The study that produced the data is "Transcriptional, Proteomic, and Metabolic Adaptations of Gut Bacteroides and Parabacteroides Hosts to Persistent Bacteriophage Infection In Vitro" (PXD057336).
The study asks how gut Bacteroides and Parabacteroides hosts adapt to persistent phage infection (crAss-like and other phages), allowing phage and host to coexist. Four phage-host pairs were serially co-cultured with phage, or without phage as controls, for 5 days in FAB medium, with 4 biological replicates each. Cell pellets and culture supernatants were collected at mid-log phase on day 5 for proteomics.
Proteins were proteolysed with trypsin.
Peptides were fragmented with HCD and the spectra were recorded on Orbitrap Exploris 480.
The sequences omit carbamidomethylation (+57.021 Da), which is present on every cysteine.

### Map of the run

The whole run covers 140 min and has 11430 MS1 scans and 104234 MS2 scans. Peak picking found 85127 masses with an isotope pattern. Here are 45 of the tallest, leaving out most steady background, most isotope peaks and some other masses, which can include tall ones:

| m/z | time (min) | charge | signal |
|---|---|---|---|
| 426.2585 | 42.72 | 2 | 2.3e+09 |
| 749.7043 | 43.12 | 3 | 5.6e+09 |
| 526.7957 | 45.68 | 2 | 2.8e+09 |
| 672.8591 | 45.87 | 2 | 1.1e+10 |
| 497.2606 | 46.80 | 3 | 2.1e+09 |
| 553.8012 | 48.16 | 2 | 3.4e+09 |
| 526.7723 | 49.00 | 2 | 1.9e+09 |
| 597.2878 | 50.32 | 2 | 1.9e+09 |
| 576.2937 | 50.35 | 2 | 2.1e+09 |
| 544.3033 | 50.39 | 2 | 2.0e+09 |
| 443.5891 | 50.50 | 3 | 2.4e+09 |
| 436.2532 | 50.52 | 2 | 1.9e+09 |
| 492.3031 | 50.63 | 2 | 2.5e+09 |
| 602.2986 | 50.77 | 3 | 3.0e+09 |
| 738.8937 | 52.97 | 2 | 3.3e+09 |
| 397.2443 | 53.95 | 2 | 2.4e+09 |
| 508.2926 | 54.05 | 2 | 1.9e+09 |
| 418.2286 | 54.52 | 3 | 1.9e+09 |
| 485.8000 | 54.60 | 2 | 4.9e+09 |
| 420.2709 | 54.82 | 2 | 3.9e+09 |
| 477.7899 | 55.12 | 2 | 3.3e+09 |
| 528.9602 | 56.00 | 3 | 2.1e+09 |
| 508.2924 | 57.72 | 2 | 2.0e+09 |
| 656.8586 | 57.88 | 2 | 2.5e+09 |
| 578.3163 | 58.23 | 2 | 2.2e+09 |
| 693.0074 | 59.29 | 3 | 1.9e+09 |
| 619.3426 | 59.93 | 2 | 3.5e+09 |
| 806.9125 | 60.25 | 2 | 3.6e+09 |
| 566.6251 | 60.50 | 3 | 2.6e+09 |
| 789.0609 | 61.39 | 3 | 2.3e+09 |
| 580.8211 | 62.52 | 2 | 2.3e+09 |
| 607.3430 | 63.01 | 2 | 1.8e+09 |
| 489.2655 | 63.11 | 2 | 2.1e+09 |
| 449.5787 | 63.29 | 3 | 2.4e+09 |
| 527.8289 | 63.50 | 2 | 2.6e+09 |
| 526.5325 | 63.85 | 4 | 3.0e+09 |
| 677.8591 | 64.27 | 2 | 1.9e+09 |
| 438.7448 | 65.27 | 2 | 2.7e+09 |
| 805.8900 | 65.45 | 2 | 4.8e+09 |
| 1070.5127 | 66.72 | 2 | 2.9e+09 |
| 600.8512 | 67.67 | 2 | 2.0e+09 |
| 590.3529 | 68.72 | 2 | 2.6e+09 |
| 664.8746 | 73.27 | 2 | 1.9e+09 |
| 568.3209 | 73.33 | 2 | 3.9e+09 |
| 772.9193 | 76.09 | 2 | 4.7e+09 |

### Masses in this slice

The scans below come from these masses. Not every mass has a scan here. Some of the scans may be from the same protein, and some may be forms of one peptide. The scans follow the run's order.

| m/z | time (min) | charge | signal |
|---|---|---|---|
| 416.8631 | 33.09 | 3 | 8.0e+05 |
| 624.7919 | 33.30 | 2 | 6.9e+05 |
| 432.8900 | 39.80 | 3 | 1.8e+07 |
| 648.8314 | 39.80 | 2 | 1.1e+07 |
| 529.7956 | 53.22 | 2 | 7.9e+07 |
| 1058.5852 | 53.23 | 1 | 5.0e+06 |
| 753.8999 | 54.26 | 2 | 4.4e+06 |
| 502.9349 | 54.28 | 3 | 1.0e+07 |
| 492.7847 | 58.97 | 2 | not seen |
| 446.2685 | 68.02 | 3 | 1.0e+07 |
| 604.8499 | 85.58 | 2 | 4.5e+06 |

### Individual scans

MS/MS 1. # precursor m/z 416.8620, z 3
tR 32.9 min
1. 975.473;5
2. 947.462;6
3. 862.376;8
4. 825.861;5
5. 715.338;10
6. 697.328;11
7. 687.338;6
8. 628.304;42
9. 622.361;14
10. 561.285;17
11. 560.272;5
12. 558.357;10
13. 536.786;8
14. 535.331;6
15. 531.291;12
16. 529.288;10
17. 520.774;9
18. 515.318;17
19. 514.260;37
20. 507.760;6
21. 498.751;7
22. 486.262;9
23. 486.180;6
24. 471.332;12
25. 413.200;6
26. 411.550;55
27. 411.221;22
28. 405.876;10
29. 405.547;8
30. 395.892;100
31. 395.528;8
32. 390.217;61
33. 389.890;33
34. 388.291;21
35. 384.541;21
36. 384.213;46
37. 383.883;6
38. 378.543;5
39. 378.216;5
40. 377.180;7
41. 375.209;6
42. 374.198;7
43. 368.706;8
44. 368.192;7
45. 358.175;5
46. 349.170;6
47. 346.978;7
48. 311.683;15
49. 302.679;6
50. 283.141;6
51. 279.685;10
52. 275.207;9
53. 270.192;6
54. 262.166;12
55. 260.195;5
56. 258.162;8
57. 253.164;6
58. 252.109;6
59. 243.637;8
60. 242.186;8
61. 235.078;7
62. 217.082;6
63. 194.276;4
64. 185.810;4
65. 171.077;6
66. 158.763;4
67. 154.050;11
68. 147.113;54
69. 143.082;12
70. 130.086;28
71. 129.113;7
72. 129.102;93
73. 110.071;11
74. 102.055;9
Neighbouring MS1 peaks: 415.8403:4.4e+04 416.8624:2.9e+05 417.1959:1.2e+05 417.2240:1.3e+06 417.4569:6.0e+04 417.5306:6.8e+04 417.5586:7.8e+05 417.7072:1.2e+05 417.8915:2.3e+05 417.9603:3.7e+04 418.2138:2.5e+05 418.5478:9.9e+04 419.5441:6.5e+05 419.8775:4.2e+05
Candidate sequences: {"SM[Oxidation]NHM[Oxidation]TPTGIK": "probable, 90%"}
Protein: Hydrolase (HMPREF2531_00640, A0A139LTE4, Bacteroides intestinalis)
Peak labels:
ion	m/z
y1+	147.113
y2+	260.195
y5+	515.318
y5++	258.162
y9++	507.760
b2+	235.078
b4+	486.180
y1-H2O+	129.102
y1-NH3+	130.086
y2-H2O+	242.186
y9-H2O++	498.751
b2-CH4SO+	171.077
precursor-CH4SO+++	395.528
immonium H	110.071

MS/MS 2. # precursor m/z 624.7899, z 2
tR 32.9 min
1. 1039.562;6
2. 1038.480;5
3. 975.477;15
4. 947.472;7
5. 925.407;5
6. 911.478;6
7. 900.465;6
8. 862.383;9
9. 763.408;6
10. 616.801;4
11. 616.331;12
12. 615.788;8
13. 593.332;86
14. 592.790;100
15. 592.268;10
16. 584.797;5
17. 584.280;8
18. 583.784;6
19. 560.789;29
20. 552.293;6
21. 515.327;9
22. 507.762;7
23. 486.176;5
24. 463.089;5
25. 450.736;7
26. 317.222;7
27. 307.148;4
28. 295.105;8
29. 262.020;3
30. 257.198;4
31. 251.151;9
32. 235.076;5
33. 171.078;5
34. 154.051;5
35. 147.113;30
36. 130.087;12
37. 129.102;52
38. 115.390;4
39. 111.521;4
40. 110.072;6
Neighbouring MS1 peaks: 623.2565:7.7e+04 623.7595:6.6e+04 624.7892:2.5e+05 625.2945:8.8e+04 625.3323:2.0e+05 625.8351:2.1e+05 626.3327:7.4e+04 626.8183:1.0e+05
The same neutral mass as scan 1, in a different charge state and at about the same time. The peaks in common include scan 1's b2+, b4+, y1+, y5+ and y9++.
Candidate sequences: {"SM[Oxidation]NHM[Oxidation]TPTGIK": "confident, 99%"}
Protein: Hydrolase (HMPREF2531_00640, A0A139LTE4, Bacteroides intestinalis)
Peak labels:
ion	m/z
y1+	147.113
y3+	317.222
y5+	515.327
y7+	763.408
y8+	900.465
y8++	450.736
y9++	507.762
b2+	235.076
b4+	486.176
y1-H2O+	129.102
y1-NH3+	130.087
b2-CH4SO+	171.078
b10-CH4SO+	1038.480
precursor-H2O++	615.788
immonium H	110.072

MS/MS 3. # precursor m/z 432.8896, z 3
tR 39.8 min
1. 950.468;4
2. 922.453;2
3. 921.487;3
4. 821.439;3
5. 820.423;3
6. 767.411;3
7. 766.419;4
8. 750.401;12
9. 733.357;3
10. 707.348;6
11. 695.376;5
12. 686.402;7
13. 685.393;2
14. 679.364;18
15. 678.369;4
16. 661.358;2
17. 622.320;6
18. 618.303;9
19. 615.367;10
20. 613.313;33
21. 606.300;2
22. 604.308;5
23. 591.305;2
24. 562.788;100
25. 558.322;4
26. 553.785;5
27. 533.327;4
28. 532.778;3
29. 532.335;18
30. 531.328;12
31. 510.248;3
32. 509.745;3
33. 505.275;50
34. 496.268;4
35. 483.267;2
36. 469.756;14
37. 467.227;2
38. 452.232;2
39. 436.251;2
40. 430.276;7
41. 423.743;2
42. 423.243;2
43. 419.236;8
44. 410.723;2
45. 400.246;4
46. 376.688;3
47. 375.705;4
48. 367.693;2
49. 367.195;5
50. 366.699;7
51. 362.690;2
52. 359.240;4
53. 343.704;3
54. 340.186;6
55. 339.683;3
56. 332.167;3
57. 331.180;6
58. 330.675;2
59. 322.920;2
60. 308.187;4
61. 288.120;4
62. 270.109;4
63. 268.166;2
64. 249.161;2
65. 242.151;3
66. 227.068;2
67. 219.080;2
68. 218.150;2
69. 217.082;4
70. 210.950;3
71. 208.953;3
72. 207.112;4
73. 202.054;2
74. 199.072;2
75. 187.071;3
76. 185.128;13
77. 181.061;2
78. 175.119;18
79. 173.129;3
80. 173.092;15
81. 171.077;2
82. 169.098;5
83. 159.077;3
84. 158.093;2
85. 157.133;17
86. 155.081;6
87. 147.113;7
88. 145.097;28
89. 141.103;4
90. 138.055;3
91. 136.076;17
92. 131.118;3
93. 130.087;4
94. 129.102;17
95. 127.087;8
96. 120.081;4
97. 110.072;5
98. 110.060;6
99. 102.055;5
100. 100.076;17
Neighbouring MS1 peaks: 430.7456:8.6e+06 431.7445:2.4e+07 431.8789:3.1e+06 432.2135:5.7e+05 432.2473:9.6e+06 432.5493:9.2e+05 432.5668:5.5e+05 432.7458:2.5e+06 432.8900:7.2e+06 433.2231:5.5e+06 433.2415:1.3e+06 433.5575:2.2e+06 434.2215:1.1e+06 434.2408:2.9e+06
Candidate sequences: {"ATDATLTRYER": "confident, 99%"}
Protein: Hydrolase (HMPREF2531_00640, A0A139LTE4, Bacteroides intestinalis)
Peak labels:
ion	m/z
y1+	175.119
y3+	467.227
y5++	362.690
y6++	419.236
y7++	469.756
y8++	505.275
y9++	562.788
y10++	613.313
b2+	173.092
b3+	288.120
y1-NH3+	158.093
y4-NH3+	606.300
y5-NH3+	707.348
y6-NH3+	820.423
y6-NH3++	410.723
y7-NH3+	921.487
y8-H2O++	496.268
y9-H2O++	553.785
y10-H2O++	604.308
b2-H2O+	155.081
b3-H2O+	270.109
a2+	145.097
int DA-CO	159.077
int DA	187.071
int TD-H2O	199.072
int TD	217.082
immonium E	102.055
immonium Y	136.076

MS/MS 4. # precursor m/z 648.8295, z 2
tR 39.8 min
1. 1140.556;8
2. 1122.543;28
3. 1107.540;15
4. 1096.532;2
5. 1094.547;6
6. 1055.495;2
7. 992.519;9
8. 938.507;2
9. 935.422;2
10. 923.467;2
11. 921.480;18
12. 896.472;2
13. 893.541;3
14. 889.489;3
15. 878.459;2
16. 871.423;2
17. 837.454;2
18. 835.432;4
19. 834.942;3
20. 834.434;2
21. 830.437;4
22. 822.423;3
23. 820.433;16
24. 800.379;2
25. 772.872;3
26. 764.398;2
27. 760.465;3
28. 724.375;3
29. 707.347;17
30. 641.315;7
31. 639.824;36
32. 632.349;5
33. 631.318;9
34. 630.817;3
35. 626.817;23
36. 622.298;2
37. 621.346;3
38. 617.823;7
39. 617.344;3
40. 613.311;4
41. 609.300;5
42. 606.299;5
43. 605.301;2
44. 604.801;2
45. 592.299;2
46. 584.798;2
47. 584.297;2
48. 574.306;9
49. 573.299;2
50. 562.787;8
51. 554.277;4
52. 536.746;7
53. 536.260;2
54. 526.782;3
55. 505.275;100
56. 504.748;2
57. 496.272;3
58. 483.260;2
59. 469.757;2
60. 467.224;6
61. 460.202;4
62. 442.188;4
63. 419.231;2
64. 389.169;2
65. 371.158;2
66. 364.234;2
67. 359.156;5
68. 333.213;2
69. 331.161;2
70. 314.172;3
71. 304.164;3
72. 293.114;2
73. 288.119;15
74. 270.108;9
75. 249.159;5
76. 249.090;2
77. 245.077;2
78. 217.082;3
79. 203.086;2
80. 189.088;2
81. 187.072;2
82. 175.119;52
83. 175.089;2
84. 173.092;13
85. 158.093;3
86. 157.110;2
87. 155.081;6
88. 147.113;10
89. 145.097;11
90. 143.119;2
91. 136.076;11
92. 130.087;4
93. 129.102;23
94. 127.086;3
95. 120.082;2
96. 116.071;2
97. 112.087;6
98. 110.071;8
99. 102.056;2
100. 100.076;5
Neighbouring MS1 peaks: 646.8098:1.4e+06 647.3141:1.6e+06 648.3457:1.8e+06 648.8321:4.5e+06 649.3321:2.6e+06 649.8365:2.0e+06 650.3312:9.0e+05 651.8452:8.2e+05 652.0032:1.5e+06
Same neutral mass as scan 3, at another charge and at about the same time. Recurring here: that scan's b3+, y1+, y3+, y6++, y7++, y8++, y9++ and y10++.
Candidate sequences: {"ATDATLTRYER": "confident, 99%"}
Protein: Hydrolase (HMPREF2531_00640, A0A139LTE4, Bacteroides intestinalis)
Peak labels:
ion	m/z
y1+	175.119
y2+	304.164
y3+	467.224
y5+	724.375
y6+	837.454
y6++	419.231
y7+	938.507
y7++	469.757
y8++	505.275
y9++	562.787
y10++	613.311
b2+	173.092
b3+	288.119
b4+	359.156
b5+	460.202
b8+	830.437
b10+	1122.543
y1-H2O+	157.110
y1-NH3+	158.093
y4-NH3+	606.299
y5-NH3+	707.347
y6-NH3+	820.433
y7-NH3+	921.480
y8-NH3+	992.519
y8-H2O++	496.272
y9-NH3+	1107.540
y9-NH3++	554.277
y10-NH3++	604.801
b2-H2O+	155.081
b3-H2O+	270.108
b5-H2O+	442.188
a2+	145.097
a4+	331.161
a10+	1094.547
precursor-H2O++	639.824
int DA	187.072
int TD-CO	189.088
int TD	217.082
int YE	293.114
int TDAT	389.169
immonium E	102.056
immonium R-NH3	112.087
immonium Y	136.076
y10-NH3++ isotope	605.301

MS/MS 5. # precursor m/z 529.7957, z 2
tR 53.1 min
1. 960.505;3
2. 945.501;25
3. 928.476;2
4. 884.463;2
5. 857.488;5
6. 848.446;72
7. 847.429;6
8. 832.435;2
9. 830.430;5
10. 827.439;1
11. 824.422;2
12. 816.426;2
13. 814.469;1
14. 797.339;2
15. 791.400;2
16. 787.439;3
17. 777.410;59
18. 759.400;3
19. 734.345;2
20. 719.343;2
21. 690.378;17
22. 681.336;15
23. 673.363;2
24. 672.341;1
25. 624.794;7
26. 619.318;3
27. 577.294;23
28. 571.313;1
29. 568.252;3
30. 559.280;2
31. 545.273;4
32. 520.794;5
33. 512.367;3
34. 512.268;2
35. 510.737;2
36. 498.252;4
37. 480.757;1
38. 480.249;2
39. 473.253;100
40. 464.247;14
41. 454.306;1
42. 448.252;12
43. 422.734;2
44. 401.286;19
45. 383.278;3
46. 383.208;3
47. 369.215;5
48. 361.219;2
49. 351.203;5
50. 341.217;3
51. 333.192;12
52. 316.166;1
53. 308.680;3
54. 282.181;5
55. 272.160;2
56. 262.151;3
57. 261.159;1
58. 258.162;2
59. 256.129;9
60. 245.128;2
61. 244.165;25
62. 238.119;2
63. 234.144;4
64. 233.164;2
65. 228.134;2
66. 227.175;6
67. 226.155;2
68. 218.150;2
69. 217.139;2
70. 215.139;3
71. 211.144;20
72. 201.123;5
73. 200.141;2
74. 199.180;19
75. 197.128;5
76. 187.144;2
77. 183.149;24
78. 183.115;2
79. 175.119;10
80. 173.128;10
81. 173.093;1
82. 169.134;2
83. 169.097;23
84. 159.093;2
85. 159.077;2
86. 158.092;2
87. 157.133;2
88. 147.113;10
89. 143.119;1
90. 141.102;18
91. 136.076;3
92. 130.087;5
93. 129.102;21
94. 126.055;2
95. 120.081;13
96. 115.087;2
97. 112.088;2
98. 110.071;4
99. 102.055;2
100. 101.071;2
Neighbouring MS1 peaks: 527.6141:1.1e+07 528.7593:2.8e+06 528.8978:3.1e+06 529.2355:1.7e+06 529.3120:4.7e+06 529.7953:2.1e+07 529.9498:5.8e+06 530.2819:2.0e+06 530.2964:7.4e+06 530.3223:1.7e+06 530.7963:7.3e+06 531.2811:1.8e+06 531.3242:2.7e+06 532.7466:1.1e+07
Candidate sequences: {"LPASLESVSR": "confident, 99%"}
Protein: Hydrolase (HMPREF2531_00640, A0A139LTE4, Bacteroides intestinalis)
Peak labels:
ion	m/z
y1+	175.119
y2+	262.151
y3+	361.219
y4+	448.252
y5+	577.294
y6+	690.378
y7+	777.410
y8+	848.446
y9+	945.501
y9++	473.253
b2+	211.144
b3+	282.181
b4+	369.215
y1-NH3+	158.092
y2-NH3+	245.128
y5-H2O+	559.280
y7-H2O+	759.400
y8-H2O+	830.430
y9-NH3+	928.476
y9-H2O++	464.247
b4-H2O+	351.203
a2+	183.149
a4+	341.217
precursor-H2O++	520.794
int PA-CO	141.102
int AS	159.077
int PA	169.097
int SL-CO	173.128
int SL	201.123
int PAS-H2O	238.119
int PAS	256.129
int ASL	272.160
int PASLE	498.252
immonium E	102.055
immonium R-NH3	112.088

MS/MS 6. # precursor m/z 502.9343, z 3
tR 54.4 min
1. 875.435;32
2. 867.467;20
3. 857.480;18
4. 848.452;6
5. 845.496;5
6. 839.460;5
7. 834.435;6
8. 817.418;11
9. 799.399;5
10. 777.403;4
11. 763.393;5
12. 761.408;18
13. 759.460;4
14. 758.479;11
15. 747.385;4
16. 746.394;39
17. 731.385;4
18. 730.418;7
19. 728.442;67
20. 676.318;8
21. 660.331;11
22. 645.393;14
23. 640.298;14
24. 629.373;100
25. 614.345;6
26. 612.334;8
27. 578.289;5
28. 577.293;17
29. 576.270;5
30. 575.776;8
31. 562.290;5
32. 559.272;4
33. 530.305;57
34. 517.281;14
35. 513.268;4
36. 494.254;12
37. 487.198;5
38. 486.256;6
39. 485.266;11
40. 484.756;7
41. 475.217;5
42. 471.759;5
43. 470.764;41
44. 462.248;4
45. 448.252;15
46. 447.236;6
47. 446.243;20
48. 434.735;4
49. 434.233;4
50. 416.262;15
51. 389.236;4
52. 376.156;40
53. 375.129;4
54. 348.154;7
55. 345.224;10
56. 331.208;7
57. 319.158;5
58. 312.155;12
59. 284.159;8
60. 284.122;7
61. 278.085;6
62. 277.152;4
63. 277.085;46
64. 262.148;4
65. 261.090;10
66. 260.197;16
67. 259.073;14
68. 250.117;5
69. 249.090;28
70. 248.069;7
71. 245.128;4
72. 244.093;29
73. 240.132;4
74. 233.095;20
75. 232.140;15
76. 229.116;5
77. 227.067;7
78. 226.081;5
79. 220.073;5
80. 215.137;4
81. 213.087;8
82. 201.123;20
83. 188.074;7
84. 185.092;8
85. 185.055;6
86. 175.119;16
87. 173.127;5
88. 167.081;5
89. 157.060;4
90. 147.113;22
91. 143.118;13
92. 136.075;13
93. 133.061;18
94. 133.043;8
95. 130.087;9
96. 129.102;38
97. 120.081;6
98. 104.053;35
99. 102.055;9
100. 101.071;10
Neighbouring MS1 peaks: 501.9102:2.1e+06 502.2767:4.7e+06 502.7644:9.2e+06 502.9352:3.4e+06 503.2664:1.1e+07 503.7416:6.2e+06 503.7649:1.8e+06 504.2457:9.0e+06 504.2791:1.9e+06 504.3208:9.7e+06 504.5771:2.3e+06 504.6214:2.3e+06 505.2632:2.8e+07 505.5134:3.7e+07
Relative to scan 5, this peptide measures about 448.20 Da heavier. Recurring here: that scan's y1+, y2+, y4+, y5+, y7+ and y8+. Shifted by that mass: scan 5's b4+ to 817.418 (b7+ here).
Candidate sequences: {"YERLPASLESVSR": "probable, 90%"}
Protein: Hydrolase (HMPREF2531_00640, A0A139LTE4, Bacteroides intestinalis)
Peak labels:
ion	m/z
y1+	175.119
y2+	262.148
y4+	448.252
y5+	577.293
y7+	777.403
y8+	848.452
b4+	562.290
b7+	817.418
y2-NH3+	245.128
b7-H2O+	799.399
immonium E	102.055
immonium Y	136.075
Further peaks fit a co-eluting peptide: M[Oxidation]EVVNALGR (2+), giving y2+ 232.140, b2+ 277.085, y3+ 345.224, b3+ 376.156, y4+ 416.262, y5+ 530.305, y6+ 629.373, y7+ 728.442, y8+ 857.480

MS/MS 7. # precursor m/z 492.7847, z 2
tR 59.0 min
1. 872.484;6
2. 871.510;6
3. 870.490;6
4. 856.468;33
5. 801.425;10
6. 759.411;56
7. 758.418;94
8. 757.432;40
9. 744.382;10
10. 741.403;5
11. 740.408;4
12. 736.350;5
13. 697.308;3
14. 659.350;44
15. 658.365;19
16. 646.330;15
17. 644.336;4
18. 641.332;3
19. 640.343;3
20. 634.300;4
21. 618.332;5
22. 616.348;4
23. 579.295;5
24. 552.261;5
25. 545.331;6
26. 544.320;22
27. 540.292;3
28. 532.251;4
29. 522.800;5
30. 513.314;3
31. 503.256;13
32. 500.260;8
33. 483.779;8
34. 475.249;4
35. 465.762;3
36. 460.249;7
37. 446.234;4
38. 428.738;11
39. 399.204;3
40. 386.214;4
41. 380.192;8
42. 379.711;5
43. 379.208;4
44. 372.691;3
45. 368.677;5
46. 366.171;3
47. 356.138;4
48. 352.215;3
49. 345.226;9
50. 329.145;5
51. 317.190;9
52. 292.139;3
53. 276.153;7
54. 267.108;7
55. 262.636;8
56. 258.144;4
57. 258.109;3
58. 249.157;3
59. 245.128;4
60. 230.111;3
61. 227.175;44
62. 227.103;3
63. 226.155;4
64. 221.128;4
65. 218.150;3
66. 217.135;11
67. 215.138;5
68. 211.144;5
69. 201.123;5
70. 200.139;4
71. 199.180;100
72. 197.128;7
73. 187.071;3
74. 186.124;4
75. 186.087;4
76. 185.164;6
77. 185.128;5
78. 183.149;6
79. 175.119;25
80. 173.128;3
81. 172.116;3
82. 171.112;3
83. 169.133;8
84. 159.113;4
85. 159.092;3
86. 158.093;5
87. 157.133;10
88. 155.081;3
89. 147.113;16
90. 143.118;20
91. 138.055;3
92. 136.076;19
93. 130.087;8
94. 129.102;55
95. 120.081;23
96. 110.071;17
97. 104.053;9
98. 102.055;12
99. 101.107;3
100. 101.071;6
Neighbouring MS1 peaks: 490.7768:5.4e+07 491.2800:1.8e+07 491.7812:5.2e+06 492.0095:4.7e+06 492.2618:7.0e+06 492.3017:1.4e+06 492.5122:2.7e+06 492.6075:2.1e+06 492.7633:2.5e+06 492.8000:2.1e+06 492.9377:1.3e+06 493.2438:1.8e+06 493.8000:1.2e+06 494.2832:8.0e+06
Candidate sequences: {"KPLWDLGR": "confident, 99%"}
Protein: Hydrolase (HMPREF2531_00640, A0A139LTE4, Bacteroides intestinalis)
Peak labels:
ion	m/z
y1+	175.119
y3+	345.226
y4+	460.249
y5+	646.330
y6+	759.411
y7+	856.468
y7++	428.738
b2+	226.155
b5+	640.343
y1-NH3+	158.093
y6-H2O+	741.403
a1+	101.107
precursor-H2O++	483.779
immonium W	159.092
Further peaks fit a co-eluting peptide: AM[Oxidation]HPVLEELKGQIGEAAR (4+), giving y3+ 317.190, b3+ 356.138, y4+ 446.234, y5+ 503.256, b5+ 552.261, y8+ 801.425

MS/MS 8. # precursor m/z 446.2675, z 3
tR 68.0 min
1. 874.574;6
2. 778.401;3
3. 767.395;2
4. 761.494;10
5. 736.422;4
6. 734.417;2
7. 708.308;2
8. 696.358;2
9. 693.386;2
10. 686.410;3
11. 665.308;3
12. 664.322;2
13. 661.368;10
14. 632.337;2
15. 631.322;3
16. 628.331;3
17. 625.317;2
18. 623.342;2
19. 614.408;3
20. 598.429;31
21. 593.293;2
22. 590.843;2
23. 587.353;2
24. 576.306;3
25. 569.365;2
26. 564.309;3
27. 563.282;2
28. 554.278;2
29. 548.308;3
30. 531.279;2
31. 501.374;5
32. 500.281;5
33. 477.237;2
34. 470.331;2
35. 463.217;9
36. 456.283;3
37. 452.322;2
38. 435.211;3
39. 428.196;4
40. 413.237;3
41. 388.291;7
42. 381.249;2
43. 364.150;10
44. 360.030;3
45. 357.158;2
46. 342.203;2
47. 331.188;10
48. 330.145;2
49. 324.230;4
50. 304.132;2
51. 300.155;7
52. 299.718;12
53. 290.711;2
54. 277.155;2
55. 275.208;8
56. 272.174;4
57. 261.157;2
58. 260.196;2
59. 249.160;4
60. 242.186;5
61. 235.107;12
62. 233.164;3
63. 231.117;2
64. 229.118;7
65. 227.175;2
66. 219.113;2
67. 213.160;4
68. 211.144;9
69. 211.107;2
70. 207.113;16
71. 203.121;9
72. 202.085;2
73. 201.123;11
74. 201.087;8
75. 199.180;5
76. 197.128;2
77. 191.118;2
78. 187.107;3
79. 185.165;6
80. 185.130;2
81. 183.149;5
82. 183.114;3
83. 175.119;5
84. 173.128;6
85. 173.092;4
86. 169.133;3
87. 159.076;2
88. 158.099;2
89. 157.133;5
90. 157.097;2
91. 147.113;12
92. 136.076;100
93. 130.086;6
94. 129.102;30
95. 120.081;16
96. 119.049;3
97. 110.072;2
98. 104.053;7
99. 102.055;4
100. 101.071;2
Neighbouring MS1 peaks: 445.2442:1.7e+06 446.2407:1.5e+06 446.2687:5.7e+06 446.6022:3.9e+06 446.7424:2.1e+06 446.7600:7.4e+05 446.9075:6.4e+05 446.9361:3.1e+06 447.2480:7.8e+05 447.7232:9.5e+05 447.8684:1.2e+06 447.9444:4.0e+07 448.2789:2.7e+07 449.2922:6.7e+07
Candidate sequences: {"YAEVLYPLIKK": "confident, 99%"}
Protein: Hydrolase (HMPREF2531_00640, A0A139LTE4, Bacteroides intestinalis)
Peak labels:
ion	m/z
y1+	147.113
y2+	275.208
y3+	388.291
y4+	501.374
y5+	598.429
y5++	299.718
y6+	761.494
y6++	381.249
y7+	874.574
b2+	235.107
b3+	364.150
b4+	463.217
b5+	576.306
y1-H2O+	129.102
y1-NH3+	130.086
a2+	207.113
a5+	548.308
int AE-CO	173.092
int PL-CO	183.149
int VL-CO	185.165
int LI-CO	199.180
int AE	201.087
int EV-CO	201.123
int EV-H2O	211.107
int PL	211.144
int VL	213.160
int LI	227.175
int EV	229.118
int IK	242.186
int LY-CO	249.160
int LY	277.155
int AEV	300.155
int PLI	324.230
int EVL	342.203
int AEVL	413.237
int PLIK	452.322
immonium E	102.055
immonium Y	136.076
Further peaks fit a co-eluting peptide: KVDLLAASDLYK (3+), giving b4+ 456.283, b5+ 569.365, y5+ 625.317, y6+ 696.358, y7+ 767.395

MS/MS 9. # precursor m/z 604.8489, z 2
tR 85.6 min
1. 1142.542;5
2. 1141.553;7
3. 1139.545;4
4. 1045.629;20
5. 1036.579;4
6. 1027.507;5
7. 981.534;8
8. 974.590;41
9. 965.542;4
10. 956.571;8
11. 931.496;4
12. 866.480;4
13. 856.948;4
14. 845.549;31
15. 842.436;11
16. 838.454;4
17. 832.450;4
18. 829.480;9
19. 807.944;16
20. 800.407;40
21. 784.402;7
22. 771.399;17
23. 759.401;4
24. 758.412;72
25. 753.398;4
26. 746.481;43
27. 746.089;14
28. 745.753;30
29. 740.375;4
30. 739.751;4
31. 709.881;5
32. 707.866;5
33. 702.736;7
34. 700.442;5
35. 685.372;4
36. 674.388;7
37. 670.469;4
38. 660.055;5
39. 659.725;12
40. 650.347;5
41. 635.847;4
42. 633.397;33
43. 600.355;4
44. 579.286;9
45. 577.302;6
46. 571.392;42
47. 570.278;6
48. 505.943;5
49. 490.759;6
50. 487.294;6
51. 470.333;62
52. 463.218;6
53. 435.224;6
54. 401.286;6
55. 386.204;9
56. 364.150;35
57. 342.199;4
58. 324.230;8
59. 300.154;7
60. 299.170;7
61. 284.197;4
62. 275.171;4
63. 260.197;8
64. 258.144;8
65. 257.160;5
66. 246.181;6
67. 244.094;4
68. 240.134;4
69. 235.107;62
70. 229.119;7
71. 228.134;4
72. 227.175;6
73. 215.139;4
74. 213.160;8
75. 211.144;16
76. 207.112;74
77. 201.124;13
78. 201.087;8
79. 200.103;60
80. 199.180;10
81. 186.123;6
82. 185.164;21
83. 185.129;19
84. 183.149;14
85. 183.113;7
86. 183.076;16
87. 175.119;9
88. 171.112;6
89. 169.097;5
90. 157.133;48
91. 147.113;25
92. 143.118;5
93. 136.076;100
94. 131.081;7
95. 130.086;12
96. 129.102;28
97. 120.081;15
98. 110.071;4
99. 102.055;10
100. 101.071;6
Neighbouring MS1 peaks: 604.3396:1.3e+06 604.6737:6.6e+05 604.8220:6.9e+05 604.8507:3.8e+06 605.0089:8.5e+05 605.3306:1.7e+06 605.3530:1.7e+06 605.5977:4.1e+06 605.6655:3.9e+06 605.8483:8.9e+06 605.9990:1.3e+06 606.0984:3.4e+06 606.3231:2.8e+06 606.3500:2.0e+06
Against scan 8, the neutral mass is about 128.10 Da lighter. Shared peaks include scan 8's b2+, b3+, b4+ and y1+. Moved by the same mass: that scan's y3+ to 260.197 (y2+ here), y5+ to 470.333 (y4+ here), y6+ to 633.397 (y5+ here), y7+ to 746.481 (y6+ here).
Candidate sequences: {"YAEVLYPLIK": "confident, 99%"}
Protein: Hydrolase (HMPREF2531_00640, A0A139LTE4, Bacteroides intestinalis)
Peak labels:
ion	m/z
y1+	147.113
y2+	260.197
y4+	470.333
y5+	633.397
y6+	746.481
y7+	845.549
y8+	974.590
y9+	1045.629
b2+	235.107
b3+	364.150
b4+	463.218
y1-H2O+	129.102
y1-NH3+	130.086
b8-H2O+	931.496
a2+	207.112
a4+	435.224
int AEV	300.154
int PLI	324.230
int EVL	342.199
int LYPL	487.294
immonium E	102.055
immonium Y	136.076
Further peaks fit a co-eluting peptide: KLLDQGEAGDNVGLLLR (3+), giving y1+ 175.119, y3+ 401.286, y5+ 571.392, b10+ 1027.507, b11+ 1141.553

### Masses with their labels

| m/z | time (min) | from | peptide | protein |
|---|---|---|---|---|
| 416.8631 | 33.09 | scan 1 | SM[Oxidation]NHM[Oxidation]TPTGIK | Hydrolase (A0A139LTE4) |
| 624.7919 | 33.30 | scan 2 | SM[Oxidation]NHM[Oxidation]TPTGIK | Hydrolase (A0A139LTE4) |
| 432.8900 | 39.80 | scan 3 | ATDATLTRYER | Hydrolase (A0A139LTE4) |
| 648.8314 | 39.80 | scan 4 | ATDATLTRYER | Hydrolase (A0A139LTE4) |
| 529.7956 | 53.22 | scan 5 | LPASLESVSR | Hydrolase (A0A139LTE4) |
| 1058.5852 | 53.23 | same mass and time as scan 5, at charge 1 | LPASLESVSR | Hydrolase (A0A139LTE4) |
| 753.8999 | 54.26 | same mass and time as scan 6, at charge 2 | YERLPASLESVSR | Hydrolase (A0A139LTE4) |
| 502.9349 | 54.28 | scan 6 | YERLPASLESVSR | Hydrolase (A0A139LTE4) |
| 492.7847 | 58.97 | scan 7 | KPLWDLGR | Hydrolase (A0A139LTE4) |
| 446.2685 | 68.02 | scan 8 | YAEVLYPLIKK | Hydrolase (A0A139LTE4) |
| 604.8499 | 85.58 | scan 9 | YAEVLYPLIK | Hydrolase (A0A139LTE4) |

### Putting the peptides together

- Scans 1, 2, 3, 4, 5, 6, 7, 8 and 9: 7 peptides of Hydrolase (HMPREF2531_00640, A0A139LTE4, Bacteroides intestinalis). These scans cover residues 34-62, 89-99 and 341-351 of its 354 residues.